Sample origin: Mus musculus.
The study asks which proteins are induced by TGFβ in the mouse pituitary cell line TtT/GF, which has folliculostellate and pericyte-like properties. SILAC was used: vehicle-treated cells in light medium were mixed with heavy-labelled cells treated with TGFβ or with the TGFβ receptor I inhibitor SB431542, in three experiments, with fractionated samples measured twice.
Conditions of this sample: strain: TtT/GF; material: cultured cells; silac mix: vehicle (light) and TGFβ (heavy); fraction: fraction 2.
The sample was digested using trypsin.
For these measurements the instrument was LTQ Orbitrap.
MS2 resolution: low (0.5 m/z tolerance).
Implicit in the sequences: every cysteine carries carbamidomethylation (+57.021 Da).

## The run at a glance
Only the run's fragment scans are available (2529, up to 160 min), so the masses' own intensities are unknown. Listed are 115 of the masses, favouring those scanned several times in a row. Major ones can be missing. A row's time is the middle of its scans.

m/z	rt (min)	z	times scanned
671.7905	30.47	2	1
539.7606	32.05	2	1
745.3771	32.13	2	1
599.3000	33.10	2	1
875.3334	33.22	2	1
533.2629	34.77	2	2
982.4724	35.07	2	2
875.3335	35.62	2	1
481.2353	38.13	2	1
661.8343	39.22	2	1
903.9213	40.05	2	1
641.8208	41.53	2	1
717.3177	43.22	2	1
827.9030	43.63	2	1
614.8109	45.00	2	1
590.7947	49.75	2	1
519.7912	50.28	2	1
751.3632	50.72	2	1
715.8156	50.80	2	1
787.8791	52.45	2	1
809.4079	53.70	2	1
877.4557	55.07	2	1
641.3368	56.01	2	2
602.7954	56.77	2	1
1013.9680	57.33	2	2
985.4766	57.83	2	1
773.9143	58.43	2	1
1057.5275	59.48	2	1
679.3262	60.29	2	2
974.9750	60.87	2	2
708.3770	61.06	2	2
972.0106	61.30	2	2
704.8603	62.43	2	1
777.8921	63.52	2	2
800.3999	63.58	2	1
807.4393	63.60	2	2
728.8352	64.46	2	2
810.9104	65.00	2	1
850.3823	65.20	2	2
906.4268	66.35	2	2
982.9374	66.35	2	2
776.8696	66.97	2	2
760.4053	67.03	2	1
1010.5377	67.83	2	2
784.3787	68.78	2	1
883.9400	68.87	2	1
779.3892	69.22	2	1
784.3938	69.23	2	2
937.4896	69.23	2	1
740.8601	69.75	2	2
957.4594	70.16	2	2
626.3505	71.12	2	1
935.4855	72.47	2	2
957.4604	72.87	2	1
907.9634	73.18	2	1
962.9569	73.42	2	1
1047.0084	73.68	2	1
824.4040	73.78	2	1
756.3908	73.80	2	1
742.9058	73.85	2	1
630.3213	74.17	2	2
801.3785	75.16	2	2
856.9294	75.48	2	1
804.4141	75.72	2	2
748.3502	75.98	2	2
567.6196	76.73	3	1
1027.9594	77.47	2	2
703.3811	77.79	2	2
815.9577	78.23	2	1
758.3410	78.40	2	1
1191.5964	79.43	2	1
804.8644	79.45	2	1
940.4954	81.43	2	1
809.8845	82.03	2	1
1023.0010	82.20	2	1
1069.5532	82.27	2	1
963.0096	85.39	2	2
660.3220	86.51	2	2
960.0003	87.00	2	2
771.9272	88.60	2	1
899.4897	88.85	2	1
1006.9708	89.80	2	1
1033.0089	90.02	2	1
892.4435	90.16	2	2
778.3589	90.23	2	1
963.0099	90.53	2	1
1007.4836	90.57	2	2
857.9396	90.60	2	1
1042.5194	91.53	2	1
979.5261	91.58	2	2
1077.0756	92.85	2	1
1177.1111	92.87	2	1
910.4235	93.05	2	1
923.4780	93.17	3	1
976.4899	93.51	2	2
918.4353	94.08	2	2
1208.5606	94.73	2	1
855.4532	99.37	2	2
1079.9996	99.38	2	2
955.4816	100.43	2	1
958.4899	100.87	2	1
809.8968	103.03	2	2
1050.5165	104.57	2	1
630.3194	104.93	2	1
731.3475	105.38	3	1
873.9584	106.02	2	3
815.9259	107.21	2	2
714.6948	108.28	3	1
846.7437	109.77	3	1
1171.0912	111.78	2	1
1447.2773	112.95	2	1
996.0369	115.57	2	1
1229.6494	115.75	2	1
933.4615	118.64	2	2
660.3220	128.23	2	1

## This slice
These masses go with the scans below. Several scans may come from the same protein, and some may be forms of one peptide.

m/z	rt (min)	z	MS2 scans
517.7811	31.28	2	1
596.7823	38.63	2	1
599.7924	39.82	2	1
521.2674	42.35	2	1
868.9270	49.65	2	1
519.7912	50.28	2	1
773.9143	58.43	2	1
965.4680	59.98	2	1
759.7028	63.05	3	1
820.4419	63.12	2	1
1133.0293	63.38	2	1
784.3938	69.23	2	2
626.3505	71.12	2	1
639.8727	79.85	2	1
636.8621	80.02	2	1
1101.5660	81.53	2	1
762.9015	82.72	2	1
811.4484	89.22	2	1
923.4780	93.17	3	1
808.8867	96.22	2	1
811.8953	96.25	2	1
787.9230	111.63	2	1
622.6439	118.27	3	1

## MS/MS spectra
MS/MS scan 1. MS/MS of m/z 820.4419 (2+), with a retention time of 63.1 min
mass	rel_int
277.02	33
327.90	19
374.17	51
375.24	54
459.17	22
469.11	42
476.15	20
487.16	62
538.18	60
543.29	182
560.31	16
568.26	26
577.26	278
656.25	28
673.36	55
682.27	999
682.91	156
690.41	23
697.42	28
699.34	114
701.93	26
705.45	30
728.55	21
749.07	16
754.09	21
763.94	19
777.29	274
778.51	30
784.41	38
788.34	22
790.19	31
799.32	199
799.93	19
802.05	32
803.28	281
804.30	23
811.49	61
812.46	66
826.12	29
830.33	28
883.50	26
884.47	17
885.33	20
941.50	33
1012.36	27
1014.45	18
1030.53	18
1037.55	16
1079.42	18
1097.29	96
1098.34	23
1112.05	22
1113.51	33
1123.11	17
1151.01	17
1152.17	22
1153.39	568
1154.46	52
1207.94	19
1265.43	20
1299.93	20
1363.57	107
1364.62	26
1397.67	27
Likeliest peptide: IYPLPDDPSVPAPPR(+6.02), probability 99%
Assigned peaks:
375.24	y3
543.29	y5
941.50	y9
1153.39	y11
577.26	y11++
1363.57	y13
682.27	y13++
277.02	b2
374.17	b3
487.16	b4
699.34	b6
1097.29	b10
1265.43	b12
469.11	b4-H2O
1079.42	b10-H2O
459.17	a4
811.49	precursor-H2O++
1098.34	b10 isotope
1154.46	y11 isotope
1364.62	y13 isotope

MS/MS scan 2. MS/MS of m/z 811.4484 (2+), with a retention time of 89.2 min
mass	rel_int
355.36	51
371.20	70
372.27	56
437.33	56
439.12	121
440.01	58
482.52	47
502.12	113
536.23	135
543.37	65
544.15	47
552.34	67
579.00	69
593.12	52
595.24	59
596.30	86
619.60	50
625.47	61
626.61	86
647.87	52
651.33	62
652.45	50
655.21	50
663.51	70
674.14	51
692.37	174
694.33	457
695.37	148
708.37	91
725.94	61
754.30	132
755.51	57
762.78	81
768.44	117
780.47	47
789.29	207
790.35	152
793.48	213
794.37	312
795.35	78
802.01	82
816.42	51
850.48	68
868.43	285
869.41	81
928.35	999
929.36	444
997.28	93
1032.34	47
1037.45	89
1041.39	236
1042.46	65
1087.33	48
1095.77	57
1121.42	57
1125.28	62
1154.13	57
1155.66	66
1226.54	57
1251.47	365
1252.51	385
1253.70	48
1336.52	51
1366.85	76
Likeliest peptide: VGVDPLIIPTDYWK(+6.02), probability 40%
Assigned peaks:
502.12	y3
928.35	y7
1041.39	y8
1251.47	y10
626.61	y10++
371.20	b4
694.33	b7
789.29	b8-H2O
695.37	b7 isotope
929.36	y7 isotope
1042.46	y8 isotope

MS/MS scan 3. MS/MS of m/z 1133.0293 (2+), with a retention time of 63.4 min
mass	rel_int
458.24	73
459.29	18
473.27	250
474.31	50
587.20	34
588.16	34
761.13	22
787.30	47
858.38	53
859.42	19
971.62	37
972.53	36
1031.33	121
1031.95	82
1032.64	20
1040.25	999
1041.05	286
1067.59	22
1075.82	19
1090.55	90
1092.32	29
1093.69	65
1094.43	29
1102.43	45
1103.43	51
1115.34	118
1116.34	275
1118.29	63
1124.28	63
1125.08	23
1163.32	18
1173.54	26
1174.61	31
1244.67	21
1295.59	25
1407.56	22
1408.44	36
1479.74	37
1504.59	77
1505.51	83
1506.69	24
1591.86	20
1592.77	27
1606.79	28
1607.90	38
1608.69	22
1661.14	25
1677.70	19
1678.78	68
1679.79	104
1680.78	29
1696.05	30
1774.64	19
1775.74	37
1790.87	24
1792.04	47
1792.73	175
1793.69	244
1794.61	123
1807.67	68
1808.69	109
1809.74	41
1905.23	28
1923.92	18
Likeliest peptide: ADRDESSPYAAMLAAQDVAQR, probability 99%
Assigned peaks:
473.27	y4
787.30	y7
971.62	y9
1102.43	y10
1173.54	y11
1244.67	y12
1504.59	y14
1678.78	y16
1807.67	y17
1040.25	y19++
458.24	b4
587.20	b5
761.13	b7
1092.32	b10
1163.32	b11
1677.70	b16
1792.73	b17
1790.87	y17-NH3
1774.64	b17-H2O
1775.74	b17-NH3
459.29	b4 isotope
474.31	y4 isotope
1505.51	y14 isotope

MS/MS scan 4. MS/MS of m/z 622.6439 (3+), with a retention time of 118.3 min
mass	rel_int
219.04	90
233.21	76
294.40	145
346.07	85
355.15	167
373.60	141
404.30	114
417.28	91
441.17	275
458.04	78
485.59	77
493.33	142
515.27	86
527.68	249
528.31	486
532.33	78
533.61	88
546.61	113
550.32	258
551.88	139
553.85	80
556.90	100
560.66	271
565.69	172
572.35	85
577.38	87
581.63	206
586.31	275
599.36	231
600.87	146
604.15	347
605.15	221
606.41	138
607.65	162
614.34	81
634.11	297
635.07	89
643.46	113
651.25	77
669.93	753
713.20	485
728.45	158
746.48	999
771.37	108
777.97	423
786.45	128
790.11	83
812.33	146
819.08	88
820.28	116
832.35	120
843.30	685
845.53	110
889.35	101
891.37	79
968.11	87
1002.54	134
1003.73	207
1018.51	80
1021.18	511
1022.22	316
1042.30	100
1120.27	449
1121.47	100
Likeliest peptide: FGVEQDVDMVFASFIR(+6.02), probability 90%
Assigned peaks:
441.17	y3
528.31	y4
599.36	y5
746.48	y6
845.53	y7
546.61	y9++
1021.18	b9
1120.27	b10
560.66	b10++
634.11	b11++
669.93	b12++
713.20	b13++
843.30	b15++
728.45	y6-H2O
551.88	b10-H2O++
777.97	b14-H2O++
1022.22	b9 isotope
1121.47	b10 isotope

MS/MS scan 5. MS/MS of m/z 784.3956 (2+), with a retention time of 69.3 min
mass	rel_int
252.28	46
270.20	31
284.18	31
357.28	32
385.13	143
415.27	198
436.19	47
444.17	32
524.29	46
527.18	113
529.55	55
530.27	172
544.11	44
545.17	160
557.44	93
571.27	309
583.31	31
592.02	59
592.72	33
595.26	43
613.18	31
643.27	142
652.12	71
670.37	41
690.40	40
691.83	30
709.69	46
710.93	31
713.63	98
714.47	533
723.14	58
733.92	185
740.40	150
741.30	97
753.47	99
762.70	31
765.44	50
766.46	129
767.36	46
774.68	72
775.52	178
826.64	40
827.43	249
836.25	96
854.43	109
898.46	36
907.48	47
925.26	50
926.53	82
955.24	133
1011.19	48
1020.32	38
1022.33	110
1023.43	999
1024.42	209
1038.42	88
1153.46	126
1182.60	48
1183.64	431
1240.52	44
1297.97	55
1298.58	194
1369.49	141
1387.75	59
Likeliest peptide: TPADCPVIAIDSFR(+6.02), probability 99%
Assigned peaks:
415.27	y3
530.27	y4
643.27	y5
714.47	y6
827.43	y7
926.53	y8
1023.43	y9
1183.64	y10
1298.58	y11
733.92	y13++
270.20	b3
385.13	b4
545.17	b5
741.30	b7
854.43	b8
925.26	b9
1038.42	b10
1153.46	b11
1240.52	b12
1387.75	b13
583.31	y10-H2O++
527.18	b5-H2O
907.48	b9-H2O
357.28	a4
1369.49	y12 or b13-H2O
775.52	precursor-H2O++
1024.42	y9 isotope

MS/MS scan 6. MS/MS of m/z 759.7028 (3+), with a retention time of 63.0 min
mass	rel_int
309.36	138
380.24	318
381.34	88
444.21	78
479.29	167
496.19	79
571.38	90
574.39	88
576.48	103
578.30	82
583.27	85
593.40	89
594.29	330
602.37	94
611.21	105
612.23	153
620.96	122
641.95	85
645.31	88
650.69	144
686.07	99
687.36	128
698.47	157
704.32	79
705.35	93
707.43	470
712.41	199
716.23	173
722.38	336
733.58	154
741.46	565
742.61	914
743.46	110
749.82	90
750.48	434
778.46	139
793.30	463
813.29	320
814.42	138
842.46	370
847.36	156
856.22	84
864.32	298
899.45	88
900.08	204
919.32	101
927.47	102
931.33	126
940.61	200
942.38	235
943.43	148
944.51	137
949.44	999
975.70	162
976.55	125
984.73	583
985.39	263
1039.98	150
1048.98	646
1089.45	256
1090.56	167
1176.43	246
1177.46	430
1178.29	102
Likeliest peptide: ADR(+6.02)DESSPYAAMLAAQDVAQR(+6.02), probability 99%
Assigned peaks:
380.24	y3
479.29	y4
594.29	y5
722.38	y6
793.30	y7
864.32	b8
650.69	b12++
742.61	b14++
778.46	b15++
842.46	b16++
900.08	b17++
949.44	b18++
984.73	b19++
1048.98	b20++
704.32	y6-H2O
705.35	y6-NH3
1039.98	b20-H2O++
698.47	b13-H2O++ or y13-H2O++
707.43	b13++ or y13++
847.36	b8-NH3 or y8-NH3
381.34	y3 isotope

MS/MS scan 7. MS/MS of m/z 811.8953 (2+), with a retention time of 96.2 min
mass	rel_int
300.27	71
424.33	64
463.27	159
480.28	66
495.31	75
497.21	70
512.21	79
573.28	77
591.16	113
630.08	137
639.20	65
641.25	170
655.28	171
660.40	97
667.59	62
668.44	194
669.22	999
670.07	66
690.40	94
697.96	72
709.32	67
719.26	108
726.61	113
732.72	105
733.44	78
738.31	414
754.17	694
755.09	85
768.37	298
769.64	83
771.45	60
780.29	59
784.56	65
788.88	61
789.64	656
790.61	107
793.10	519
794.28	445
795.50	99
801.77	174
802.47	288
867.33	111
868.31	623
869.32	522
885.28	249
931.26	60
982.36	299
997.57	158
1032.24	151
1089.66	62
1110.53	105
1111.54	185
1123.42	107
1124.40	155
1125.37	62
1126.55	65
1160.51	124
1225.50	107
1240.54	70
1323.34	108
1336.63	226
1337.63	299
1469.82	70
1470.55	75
Likeliest peptide: LGDPEELMFQYFK(+6.02), probability 99%
Assigned peaks:
300.27	y2
463.27	y3
591.16	y4
738.31	y5
869.32	y6
982.36	y7
1111.54	y8
1240.54	y9
1337.63	y10
669.22	y10++
512.21	b5
641.25	b6
754.17	b7
885.28	b8
1032.24	b9
1160.51	b10
1323.34	b11
1470.55	b12
573.28	y4-H2O
660.40	y10-H2O++
867.33	b8-H2O
755.09	b7 isotope

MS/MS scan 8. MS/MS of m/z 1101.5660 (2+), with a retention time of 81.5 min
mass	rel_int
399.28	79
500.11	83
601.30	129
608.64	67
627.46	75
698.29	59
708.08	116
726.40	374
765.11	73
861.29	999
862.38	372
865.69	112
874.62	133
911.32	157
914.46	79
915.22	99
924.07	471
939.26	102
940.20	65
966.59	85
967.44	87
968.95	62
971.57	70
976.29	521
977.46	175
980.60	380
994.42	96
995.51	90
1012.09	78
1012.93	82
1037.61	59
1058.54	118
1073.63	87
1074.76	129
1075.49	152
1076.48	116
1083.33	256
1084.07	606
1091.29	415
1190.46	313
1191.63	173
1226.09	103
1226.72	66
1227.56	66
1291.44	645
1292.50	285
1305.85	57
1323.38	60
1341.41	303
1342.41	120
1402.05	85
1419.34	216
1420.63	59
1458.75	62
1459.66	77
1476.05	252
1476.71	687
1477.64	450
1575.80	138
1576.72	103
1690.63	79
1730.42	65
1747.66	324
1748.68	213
Likeliest peptide: EILVGDVGQTVDDPYTTFVK(+6.02), probability 99%
Assigned peaks:
399.28	y3
500.11	y4
601.30	y5
861.29	y7
976.29	y8
1091.29	y9
1190.46	y10
1291.44	y11
1419.34	y12
1476.71	y13
1575.80	y14
1690.63	y15
1747.66	y16
874.62	y16++
924.07	y17++
980.60	y18++
726.40	b7
911.32	b9
1341.41	b13
1459.66	y13-NH3
971.57	y18-H2O++
708.08	b7-H2O
765.11	b8-H2O
994.42	b10-H2O
1323.38	b13-H2O
1420.63	b14-H2O
698.29	a7
1083.33	a11
862.38	y7 isotope
977.46	y8 isotope
1191.63	y10 isotope
1292.50	y11 isotope
1342.41	b13 isotope
1477.64	y13 isotope
1576.72	y14 isotope
1748.68	y16 isotope

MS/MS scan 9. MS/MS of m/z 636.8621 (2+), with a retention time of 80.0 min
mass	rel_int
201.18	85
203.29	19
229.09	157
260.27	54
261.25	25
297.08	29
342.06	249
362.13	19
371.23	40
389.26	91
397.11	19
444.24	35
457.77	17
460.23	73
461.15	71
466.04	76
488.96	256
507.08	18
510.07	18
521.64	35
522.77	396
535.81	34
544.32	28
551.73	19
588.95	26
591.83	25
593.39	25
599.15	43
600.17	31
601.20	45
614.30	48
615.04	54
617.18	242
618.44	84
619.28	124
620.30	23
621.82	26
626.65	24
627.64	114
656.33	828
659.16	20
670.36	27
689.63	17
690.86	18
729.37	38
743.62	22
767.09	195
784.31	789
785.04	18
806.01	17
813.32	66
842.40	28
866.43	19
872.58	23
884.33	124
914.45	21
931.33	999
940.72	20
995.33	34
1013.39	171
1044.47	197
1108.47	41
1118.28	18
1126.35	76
Likeliest peptide: DLLFQPVAELK, probability 99%
Assigned peaks:
389.26	y3
460.23	y4
656.33	y6
784.31	y7
931.33	y8
1044.47	y9
522.77	y9++
229.09	b2
342.06	b3
488.96	b4
617.18	b5
813.32	b7
884.33	b8
1013.39	b9
1126.35	b10
371.23	y3-H2O
914.45	y8-NH3
599.15	b5-H2O
995.33	b9-H2O
1108.47	b10-H2O
201.18	a2
627.64	precursor-H2O++

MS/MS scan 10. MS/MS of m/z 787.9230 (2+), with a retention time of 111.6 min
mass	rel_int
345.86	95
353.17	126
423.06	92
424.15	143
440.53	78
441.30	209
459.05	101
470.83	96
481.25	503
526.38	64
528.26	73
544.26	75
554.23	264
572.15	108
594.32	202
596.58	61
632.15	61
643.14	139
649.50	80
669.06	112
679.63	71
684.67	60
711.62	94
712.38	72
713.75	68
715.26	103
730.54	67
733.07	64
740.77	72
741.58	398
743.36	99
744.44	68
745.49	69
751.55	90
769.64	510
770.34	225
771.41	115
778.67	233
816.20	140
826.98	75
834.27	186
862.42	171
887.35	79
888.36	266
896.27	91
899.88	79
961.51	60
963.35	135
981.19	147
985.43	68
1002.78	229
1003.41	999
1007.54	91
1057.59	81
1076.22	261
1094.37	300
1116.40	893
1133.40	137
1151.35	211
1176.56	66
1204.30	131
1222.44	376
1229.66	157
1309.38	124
Likeliest peptide: ESEIIDFFLGASLK(+6.02), probability 99%
Assigned peaks:
353.17	y3
424.15	y4
481.25	y5
594.32	y6
741.58	y7
888.36	y8
1003.41	y9
1116.40	y10
1229.66	y11
345.86	b3
459.05	b4
572.15	b5
834.27	b7
981.19	b8
1094.37	b9
1151.35	b10
1222.44	b11
1309.38	b12
985.43	y9-H2O
554.23	b5-H2O
669.06	b6-H2O
816.20	b7-H2O
963.35	b8-H2O
1133.40	b10-H2O
544.26	a5
778.67	precursor-H2O++

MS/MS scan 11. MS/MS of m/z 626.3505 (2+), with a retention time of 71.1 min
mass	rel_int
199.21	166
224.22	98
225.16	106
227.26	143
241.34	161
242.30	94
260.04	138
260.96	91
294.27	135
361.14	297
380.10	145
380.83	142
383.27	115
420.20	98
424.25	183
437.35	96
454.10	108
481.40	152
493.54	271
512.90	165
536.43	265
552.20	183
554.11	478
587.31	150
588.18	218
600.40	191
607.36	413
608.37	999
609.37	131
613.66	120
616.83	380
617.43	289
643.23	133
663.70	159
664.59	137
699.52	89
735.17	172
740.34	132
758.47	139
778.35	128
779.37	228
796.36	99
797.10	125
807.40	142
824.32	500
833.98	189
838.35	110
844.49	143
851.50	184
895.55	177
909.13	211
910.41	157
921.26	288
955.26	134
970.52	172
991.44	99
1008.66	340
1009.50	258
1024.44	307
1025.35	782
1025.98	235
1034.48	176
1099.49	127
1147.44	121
Likeliest peptide: LLDMDGIIVEK(+6.02), probability 99%
Assigned peaks:
607.36	y5
779.37	y7
910.41	y8
1025.35	y9
588.18	b5
970.52	b9
1099.49	b10
740.34	b7-H2O
617.43	precursor-H2O++

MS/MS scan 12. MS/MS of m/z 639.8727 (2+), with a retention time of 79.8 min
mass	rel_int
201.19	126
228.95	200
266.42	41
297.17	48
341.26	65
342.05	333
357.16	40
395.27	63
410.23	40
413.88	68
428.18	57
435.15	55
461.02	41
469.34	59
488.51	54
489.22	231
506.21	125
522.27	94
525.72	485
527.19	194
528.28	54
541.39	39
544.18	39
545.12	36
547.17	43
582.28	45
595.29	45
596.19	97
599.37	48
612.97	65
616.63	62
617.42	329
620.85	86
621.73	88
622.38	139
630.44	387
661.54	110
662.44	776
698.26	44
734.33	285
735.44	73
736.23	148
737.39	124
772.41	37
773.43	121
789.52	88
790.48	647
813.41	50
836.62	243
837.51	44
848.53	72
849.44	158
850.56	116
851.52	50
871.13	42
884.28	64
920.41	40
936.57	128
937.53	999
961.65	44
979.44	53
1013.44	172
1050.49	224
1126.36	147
Relative to scan 9, the neutral mass is about 6.02 Da heavier. Shared peaks include scan 9's b2, b3, b4, b5, b7, b8, b9 and b10. Shifted by that mass: scan 9's y3 to 395.27, y6 to 662.44, y7 to 790.48, y8 to 937.53, y9 to 1050.49.
Likeliest peptide: DLLFQPVAELK(+6.02), probability 99%
Assigned peaks:
395.27	y3
662.44	y6
790.48	y7
937.53	y8
469.34	y8++
1050.49	y9
525.72	y9++
582.28	y10++
228.95	b2
342.05	b3
489.22	b4
617.42	b5
813.41	b7
884.28	b8
1013.44	b9
1126.36	b10
547.17	y5-H2O
772.41	y7-H2O
773.43	y7-NH3
920.41	y8-NH3
599.37	b5-H2O
201.19	a2
630.44	precursor-H2O++

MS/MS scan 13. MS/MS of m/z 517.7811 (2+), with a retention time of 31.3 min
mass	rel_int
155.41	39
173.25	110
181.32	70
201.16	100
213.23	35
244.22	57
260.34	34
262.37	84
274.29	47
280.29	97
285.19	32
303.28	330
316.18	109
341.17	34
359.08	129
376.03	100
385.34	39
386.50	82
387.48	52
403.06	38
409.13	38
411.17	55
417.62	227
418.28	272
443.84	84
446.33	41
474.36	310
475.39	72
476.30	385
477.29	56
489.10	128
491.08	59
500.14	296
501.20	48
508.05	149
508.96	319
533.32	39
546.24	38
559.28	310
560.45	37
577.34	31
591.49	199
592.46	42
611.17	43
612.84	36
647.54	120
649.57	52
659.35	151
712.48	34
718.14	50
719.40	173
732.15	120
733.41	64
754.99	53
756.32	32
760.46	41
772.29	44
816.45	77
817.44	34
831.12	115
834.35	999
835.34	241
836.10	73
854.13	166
Likeliest peptide: M(+15.99)DLIGIQTK, probability 90%
Assigned peaks:
772.29	y7
376.03	b3 or y3
489.10	y4 or b4
659.35	y6 or b6
508.96	precursor-H2O++

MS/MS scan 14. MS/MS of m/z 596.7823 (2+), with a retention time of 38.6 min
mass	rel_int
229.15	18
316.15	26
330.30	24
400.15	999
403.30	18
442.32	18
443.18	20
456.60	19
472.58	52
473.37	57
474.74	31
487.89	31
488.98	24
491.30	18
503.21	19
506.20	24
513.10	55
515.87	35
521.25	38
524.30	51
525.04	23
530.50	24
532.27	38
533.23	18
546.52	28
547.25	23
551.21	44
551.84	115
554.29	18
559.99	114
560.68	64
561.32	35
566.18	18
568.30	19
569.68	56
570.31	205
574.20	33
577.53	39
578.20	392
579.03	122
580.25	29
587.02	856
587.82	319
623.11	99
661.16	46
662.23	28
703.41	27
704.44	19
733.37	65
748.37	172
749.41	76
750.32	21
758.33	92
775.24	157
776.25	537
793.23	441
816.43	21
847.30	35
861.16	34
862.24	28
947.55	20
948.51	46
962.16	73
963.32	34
Likeliest peptide: DETNYGIPQR, probability 99%
Assigned peaks:
400.15	y3
513.10	y4
570.31	y5
733.37	y6
847.30	y7
948.51	y8
474.74	y8++
623.11	b5
793.23	b7
443.18	b4-NH3
775.24	b7-H2O
776.25	b7-NH3

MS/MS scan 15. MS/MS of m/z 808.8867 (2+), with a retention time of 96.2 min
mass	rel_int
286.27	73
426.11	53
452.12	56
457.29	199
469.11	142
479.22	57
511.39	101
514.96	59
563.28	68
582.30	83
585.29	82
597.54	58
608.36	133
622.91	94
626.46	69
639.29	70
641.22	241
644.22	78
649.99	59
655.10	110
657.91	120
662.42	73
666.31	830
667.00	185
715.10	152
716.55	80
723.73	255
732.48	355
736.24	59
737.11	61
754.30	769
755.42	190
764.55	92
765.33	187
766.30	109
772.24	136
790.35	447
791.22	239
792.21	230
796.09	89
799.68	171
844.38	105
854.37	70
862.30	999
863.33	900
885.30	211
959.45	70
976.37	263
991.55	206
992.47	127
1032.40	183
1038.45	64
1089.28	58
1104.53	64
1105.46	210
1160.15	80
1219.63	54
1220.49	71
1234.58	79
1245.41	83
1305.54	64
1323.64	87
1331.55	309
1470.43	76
Against scan 7, the neutral mass is about 6.02 Da lighter. Recurring here: scan 7's b6, b7, b8, b9 and b11. Shifted by that mass: that scan's y3 to 457.29, y4 to 585.29, y5 to 732.48, y6 to 863.33, y7 to 976.37.
Likeliest peptide: LGDPEELMFQYFK, probability 99%
Assigned peaks:
457.29	y3
585.29	y4
732.48	y5
863.33	y6
976.37	y7
1105.46	y8
1234.58	y9
1331.55	y10
666.31	y10++
723.73	y11++
286.27	b3
641.22	b6
754.30	b7
885.30	b8
1032.40	b9
1323.64	b11
959.45	y7-NH3
736.24	b7-H2O
1305.54	b11-H2O
799.68	precursor-H2O++
755.42	b7 isotope

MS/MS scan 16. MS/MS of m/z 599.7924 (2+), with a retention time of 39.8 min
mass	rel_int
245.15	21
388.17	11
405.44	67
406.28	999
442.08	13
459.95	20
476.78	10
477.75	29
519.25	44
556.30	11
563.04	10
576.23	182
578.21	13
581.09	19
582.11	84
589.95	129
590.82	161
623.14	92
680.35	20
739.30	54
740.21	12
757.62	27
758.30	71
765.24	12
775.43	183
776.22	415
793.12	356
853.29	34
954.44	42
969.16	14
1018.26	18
Against scan 14, the neutral mass is about 6.02 Da heavier. The peaks in common include scan 14's b5 and b7. Moved by the same mass: scan 14's y3 to 406.28, y4 to 519.25, y5 to 576.23, y6 to 739.30, y7 to 853.29.
Likeliest peptide: DETNYGIPQR(+6.02), probability 99%
Assigned peaks:
406.28	y3
519.25	y4
576.23	y5
739.30	y6
853.29	y7
954.44	y8
477.75	y8++
245.15	b2
459.95	b4
623.14	b5
793.12	b7
775.43	b7-H2O
776.22	b7-NH3
590.82	precursor-H2O++
740.21	y6 isotope

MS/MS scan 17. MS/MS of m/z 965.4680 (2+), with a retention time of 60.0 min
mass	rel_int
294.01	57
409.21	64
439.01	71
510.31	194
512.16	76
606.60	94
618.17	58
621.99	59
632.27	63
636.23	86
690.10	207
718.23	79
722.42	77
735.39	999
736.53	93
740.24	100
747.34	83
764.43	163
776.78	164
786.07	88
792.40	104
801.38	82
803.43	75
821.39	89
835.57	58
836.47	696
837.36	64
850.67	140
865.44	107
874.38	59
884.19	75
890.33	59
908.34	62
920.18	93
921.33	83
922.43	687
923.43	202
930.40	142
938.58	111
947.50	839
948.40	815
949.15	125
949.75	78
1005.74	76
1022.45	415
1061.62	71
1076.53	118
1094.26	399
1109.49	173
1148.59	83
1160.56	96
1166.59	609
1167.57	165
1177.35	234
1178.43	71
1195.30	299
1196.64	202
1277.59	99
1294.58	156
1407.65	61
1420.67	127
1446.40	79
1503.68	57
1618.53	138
Likeliest peptide: MLDYLQGSGETPQTDIR(+6.02), probability 99%
Assigned peaks:
409.21	y3
510.31	y4
735.39	y6
836.47	y7
1022.45	y9
1109.49	y10
1166.59	y11
1294.58	y12
1407.65	y13
786.07	y14++
636.23	b5
764.43	b6
821.39	b7
908.34	b8
1420.67	b13
1148.59	y11-H2O
1277.59	y12-NH3
618.17	b5-H2O
747.34	b6-NH3
803.43	b7-H2O
890.33	b8-H2O
1076.53	b10-H2O
1503.68	b14-H2O
947.50	b9-H2O or y8-H2O
736.53	y6 isotope
837.36	y7 isotope
1167.57	y11 isotope

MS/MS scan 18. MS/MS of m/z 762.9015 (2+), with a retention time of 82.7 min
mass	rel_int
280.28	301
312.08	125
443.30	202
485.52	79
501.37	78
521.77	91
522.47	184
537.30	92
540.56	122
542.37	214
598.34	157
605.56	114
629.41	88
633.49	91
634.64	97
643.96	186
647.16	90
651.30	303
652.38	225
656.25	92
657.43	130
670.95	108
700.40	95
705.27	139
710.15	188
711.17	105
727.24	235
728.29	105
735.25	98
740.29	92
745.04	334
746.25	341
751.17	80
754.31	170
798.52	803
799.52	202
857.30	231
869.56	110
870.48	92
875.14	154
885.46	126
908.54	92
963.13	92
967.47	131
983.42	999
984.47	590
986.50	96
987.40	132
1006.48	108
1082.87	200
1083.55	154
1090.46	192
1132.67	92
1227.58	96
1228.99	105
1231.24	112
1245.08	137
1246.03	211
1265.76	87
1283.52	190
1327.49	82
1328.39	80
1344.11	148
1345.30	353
Likeliest peptide: IEEAVNAFEELVR(+6.02), probability 99%
Assigned peaks:
280.28	y2
522.47	y4
651.30	y5
798.52	y6
869.56	y7
983.42	y8
1082.87	y9
443.30	b4
542.37	b5
656.25	b6
727.24	b7
1132.67	b10
1265.76	y11-NH3
986.50	b9-NH3
1227.58	b11-H2O
728.29	b7 isotope
799.52	y6 isotope
984.47	y8 isotope

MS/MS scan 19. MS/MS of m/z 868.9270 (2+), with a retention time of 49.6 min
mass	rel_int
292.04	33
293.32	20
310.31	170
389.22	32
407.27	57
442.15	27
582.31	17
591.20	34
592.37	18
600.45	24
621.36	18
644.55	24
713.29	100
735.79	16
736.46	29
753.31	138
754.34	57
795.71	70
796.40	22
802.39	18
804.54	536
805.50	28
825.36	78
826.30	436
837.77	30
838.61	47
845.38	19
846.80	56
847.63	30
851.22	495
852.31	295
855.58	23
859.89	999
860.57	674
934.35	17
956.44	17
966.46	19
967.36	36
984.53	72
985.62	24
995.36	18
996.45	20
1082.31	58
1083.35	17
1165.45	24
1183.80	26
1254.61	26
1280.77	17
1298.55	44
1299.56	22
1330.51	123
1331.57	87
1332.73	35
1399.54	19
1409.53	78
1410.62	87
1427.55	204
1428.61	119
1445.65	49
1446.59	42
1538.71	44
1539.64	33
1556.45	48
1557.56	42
Likeliest peptide: ER(+6.02)DFTSLENTVEER(+6.02), probability 99%
Assigned peaks:
310.31	y2
753.31	y6
1082.31	y9
1330.51	y11
1445.65	y12
804.54	y13++
407.27	b3
855.58	b7
984.53	b8
1298.55	b11
1427.55	b12
1556.45	b13
1165.45	y10-H2O
389.22	b3-H2O
966.46	b8-H2O
967.36	b8-NH3
1409.53	b12-H2O
1410.62	b12-NH3
1538.71	b13-H2O
859.89	precursor-H2O++
754.34	y6 isotope
985.62	b8 isotope
1083.35	y9 isotope
1299.56	b11 isotope
1331.57	y11 isotope
1428.61	b12 isotope
1446.59	y12 isotope
1557.56	b13 isotope

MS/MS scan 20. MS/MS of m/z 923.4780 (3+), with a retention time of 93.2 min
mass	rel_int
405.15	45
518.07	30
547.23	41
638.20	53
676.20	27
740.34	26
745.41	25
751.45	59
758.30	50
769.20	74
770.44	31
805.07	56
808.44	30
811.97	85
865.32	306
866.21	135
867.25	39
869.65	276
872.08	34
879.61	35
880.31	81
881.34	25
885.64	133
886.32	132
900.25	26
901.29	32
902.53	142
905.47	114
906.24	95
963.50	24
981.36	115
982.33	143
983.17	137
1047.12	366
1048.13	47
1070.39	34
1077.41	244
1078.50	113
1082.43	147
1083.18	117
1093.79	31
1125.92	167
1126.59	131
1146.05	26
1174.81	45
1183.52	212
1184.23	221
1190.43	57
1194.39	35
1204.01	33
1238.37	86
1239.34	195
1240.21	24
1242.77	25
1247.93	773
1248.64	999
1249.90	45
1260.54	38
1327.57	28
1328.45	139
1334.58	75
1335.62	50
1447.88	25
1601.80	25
Likeliest peptide: ICEDSAEILDSDVLDR(+6.02)PLNIMIPK(+6.02), probability 99%
Assigned peaks:
1093.79	y9
811.97	y14++
869.65	y15++
982.33	y17++
1047.12	y18++
1082.43	y19++
1125.92	y20++
1183.52	y21++
1248.64	y22++
1328.45	y23++
518.07	b4
676.20	b6
1174.81	y21-H2O++
1239.34	y22-H2O++

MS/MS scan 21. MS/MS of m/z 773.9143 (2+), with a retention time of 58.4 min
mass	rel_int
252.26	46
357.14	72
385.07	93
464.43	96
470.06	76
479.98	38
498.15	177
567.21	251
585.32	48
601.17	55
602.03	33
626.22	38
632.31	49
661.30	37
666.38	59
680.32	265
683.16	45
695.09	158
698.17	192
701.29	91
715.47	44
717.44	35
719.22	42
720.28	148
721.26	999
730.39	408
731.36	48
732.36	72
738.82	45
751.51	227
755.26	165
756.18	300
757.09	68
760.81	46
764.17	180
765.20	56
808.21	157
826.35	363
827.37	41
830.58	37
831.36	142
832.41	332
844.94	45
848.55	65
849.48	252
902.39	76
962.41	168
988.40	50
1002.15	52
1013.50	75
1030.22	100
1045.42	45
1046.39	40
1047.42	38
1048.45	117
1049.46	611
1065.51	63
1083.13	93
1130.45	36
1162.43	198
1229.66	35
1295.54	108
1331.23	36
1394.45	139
Likeliest peptide: LGDVISIQPCPDVK(+6.02), probability 99%
Assigned peaks:
721.26	y6
849.48	y7
962.41	y8
1049.46	y9
1162.43	y10
717.44	y13++
385.07	b4
498.15	b5
585.32	b6
698.17	b7
826.35	b8
1295.54	b12
831.36	y7-H2O
567.21	b6-H2O
680.32	b7-H2O
1065.51	b10-H2O
357.14	a4
827.37	b8 isotope

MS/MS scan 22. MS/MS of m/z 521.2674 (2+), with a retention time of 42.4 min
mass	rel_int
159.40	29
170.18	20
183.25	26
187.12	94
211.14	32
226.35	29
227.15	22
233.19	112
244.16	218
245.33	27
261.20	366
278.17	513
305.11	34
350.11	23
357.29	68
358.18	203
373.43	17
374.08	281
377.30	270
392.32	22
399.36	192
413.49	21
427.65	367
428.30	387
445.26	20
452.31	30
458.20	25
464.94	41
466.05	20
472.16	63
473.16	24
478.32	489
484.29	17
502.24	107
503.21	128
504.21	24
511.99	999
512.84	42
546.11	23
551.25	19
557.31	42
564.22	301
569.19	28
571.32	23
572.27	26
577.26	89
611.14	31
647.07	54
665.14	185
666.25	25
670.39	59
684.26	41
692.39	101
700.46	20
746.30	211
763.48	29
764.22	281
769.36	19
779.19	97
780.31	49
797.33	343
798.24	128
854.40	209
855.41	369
Likeliest peptide: GEYDVTVPR(+6.02), probability 99%
Assigned peaks:
278.17	y2
377.30	y3
478.32	y4
577.26	y5
692.39	y6
855.41	y7
428.30	y7++
187.12	b2
350.11	b3
564.22	b5
665.14	b6
764.22	b7
546.11	b5-H2O
746.30	b7-H2O
511.99	precursor-H2O++
666.25	b6 isotope

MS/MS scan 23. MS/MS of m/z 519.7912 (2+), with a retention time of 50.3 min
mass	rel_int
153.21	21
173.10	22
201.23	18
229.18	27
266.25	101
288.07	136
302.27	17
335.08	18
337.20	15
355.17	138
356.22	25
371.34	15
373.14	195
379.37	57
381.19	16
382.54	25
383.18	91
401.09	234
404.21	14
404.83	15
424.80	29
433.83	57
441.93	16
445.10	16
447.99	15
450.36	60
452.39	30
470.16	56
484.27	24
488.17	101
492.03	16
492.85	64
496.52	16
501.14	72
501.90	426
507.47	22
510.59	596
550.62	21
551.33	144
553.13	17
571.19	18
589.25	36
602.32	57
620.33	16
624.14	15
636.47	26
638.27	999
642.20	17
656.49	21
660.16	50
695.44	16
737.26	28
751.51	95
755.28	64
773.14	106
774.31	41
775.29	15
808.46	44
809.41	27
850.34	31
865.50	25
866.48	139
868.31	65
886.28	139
Likeliest peptide: GDDLSTAILK(+6.02), probability 99%
Assigned peaks:
153.21	y1
266.25	y2
379.37	y3
450.36	y4
551.33	y5
638.27	y6
751.51	y7
866.48	y8
433.83	y8++
173.10	b2
288.07	b3
401.09	b4
488.17	b5
589.25	b6
660.16	b7
773.14	b8
886.28	b9
383.18	b4-H2O
470.16	b5-H2O
755.28	b8-H2O
868.31	b9-H2O
373.14	a4
510.59	precursor-H2O++
774.31	b8 isotope

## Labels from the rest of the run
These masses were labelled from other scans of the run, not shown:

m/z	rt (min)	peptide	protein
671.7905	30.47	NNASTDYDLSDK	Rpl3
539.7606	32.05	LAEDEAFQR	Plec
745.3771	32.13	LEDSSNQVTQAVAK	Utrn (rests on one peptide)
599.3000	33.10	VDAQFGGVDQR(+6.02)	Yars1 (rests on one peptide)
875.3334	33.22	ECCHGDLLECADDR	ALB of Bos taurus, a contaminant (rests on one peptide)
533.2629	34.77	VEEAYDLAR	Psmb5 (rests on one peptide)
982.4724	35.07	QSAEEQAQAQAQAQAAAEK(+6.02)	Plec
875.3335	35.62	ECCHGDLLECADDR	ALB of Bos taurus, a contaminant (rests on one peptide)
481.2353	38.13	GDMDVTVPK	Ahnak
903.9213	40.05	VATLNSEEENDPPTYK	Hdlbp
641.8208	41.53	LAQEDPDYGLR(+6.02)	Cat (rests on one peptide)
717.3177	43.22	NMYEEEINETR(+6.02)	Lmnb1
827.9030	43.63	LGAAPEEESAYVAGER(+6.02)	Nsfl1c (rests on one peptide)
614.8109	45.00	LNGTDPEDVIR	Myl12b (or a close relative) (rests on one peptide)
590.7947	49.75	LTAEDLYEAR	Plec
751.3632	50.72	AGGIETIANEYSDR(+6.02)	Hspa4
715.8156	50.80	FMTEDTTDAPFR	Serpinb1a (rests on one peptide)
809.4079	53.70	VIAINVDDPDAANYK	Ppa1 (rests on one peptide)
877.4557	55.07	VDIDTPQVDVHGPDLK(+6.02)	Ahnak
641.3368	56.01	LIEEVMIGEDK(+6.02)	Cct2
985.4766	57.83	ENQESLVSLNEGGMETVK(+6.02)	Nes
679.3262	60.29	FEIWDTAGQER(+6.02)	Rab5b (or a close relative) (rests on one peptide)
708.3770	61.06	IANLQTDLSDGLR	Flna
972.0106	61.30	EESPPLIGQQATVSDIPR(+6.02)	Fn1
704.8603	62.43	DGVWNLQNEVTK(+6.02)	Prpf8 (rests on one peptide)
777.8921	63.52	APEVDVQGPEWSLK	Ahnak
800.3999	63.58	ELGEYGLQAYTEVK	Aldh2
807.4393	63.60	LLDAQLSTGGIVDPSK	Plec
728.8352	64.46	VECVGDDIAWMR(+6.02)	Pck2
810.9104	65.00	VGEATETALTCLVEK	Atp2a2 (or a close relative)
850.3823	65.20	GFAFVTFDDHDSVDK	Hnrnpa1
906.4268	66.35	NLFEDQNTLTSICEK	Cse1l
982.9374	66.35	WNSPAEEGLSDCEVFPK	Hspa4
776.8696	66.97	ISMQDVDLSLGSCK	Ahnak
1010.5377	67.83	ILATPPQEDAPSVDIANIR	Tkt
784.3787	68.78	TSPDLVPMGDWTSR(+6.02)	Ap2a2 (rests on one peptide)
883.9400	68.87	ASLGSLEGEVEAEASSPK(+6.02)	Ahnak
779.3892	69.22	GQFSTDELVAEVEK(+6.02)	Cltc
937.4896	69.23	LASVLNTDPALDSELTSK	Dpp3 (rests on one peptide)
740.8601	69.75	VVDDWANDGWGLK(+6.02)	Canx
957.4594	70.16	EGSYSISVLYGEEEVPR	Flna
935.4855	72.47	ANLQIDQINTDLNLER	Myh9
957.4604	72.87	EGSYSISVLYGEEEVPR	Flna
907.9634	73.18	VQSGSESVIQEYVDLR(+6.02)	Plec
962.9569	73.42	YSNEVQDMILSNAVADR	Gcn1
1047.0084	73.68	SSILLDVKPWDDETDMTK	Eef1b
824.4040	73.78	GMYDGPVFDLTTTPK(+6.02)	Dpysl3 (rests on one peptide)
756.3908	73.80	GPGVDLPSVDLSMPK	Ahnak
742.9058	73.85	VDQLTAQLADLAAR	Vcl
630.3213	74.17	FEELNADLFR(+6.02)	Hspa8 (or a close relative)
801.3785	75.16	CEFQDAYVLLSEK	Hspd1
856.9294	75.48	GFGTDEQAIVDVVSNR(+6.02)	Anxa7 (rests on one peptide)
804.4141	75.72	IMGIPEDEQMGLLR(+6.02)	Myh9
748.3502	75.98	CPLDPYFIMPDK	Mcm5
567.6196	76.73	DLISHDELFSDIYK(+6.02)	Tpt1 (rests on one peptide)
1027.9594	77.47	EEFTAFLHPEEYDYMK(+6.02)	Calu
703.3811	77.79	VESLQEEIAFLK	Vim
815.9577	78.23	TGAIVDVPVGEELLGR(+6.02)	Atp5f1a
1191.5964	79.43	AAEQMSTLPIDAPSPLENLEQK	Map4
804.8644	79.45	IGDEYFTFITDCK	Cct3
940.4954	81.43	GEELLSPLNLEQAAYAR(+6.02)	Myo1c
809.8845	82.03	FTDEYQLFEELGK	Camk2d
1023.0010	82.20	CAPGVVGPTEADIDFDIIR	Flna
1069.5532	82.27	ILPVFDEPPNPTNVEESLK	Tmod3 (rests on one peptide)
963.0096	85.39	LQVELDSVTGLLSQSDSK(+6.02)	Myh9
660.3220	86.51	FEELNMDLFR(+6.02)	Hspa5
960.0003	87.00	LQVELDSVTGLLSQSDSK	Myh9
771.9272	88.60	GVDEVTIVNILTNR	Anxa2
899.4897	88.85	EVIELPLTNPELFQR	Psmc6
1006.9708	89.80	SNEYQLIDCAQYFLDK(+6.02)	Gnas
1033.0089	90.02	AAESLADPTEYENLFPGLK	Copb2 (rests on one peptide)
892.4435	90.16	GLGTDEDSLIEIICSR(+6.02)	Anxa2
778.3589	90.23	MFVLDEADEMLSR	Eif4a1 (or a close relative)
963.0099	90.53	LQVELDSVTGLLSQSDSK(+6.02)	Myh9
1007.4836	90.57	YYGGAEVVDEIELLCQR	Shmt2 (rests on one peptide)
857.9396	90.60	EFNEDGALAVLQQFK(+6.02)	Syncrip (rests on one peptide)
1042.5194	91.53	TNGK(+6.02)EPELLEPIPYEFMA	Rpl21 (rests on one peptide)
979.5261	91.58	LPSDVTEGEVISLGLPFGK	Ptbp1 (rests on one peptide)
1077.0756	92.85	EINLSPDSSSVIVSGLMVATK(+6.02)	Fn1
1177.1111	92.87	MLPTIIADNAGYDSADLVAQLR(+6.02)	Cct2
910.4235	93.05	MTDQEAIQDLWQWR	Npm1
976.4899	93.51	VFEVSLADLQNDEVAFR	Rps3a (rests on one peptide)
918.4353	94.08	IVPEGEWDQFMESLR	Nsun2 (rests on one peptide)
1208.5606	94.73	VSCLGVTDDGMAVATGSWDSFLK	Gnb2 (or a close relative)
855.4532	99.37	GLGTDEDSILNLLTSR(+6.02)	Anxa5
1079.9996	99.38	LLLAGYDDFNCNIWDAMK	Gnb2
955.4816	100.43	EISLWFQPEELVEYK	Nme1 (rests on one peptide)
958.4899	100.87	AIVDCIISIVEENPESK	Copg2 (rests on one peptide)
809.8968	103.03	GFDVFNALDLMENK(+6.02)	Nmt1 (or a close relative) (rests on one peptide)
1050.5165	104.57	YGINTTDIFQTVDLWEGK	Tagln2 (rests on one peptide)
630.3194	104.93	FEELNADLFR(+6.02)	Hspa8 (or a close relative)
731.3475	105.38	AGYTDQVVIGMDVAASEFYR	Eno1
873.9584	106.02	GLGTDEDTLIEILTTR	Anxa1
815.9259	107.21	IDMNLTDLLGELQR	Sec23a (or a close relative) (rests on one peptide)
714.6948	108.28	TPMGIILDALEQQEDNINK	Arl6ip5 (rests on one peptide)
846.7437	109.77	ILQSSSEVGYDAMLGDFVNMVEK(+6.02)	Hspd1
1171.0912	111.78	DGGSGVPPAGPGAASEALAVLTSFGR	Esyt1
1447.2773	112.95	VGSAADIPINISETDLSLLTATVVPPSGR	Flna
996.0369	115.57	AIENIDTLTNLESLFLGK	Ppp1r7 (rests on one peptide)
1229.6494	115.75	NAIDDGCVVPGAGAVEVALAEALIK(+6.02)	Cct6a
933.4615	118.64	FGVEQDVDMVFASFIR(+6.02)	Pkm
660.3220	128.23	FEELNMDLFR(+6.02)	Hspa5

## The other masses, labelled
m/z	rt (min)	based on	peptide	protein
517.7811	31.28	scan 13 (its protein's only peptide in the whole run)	M(+15.99)DLIGIQTK	Dpy19l1 (rests on one peptide)
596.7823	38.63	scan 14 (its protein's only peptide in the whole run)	DETNYGIPQR	Rack1 (rests on one peptide)
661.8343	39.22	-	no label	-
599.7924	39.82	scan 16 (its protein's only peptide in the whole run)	DETNYGIPQR(+6.02)	Rack1 (rests on one peptide)
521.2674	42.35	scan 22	GEYDVTVPR(+6.02)	Ahnak
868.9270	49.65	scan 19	ER(+6.02)DFTSLENTVEER(+6.02)	Ckap4
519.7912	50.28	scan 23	GDDLSTAILK(+6.02)	Vcp
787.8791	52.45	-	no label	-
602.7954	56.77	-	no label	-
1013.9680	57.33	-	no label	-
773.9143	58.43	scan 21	LGDVISIQPCPDVK(+6.02)	Vcp
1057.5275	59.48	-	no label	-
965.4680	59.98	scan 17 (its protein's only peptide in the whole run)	MLDYLQGSGETPQTDIR(+6.02)	Ganab (rests on one peptide)
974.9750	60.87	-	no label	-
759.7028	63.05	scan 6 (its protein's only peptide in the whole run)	ADR(+6.02)DESSPYAAMLAAQDVAQR(+6.02)	Rps14 (rests on one peptide)
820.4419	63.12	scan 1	IYPLPDDPSVPAPPR(+6.02)	Myof
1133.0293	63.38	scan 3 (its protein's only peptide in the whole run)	ADRDESSPYAAMLAAQDVAQR	Rps14 (rests on one peptide)
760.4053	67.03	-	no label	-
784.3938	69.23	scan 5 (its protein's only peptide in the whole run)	TPADCPVIAIDSFR(+6.02)	Erp44 (rests on one peptide)
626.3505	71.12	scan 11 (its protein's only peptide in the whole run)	LLDMDGIIVEK(+6.02)	Eif3a (rests on one peptide)
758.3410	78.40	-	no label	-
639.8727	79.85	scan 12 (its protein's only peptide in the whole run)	DLLFQPVAELK(+6.02)	Pfkp (rests on one peptide)
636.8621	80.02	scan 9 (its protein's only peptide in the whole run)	DLLFQPVAELK	Pfkp (rests on one peptide)
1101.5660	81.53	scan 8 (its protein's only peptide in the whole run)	EILVGDVGQTVDDPYTTFVK(+6.02)	Cfl1 (rests on one peptide)
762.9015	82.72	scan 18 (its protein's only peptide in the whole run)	IEEAVNAFEELVR(+6.02)	Asph (rests on one peptide)
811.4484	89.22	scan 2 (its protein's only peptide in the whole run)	VGVDPLIIPTDYWK(+6.02) (only a guess)	Xpnpep1, if the peptide is right (rests on one peptide)
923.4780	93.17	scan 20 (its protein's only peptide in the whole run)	ICEDSAEILDSDVLDR(+6.02)PLNIMIPK(+6.02)	Tnpo1 (rests on one peptide)
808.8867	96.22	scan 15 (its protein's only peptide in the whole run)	LGDPEELMFQYFK	Naa25 (rests on one peptide)
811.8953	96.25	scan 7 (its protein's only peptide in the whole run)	LGDPEELMFQYFK(+6.02)	Naa25 (rests on one peptide)
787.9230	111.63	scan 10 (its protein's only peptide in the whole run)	ESEIIDFFLGASLK(+6.02)	Rps2 (rests on one peptide)
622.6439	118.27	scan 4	FGVEQDVDMVFASFIR(+6.02)	Pkm

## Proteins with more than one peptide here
- Scans 21 and 23: 2 peptides of Transitional endoplasmic reticulum ATPase (Vcp, Q01853). These scans cover residues 9-18 and 96-109 of its 806 residues.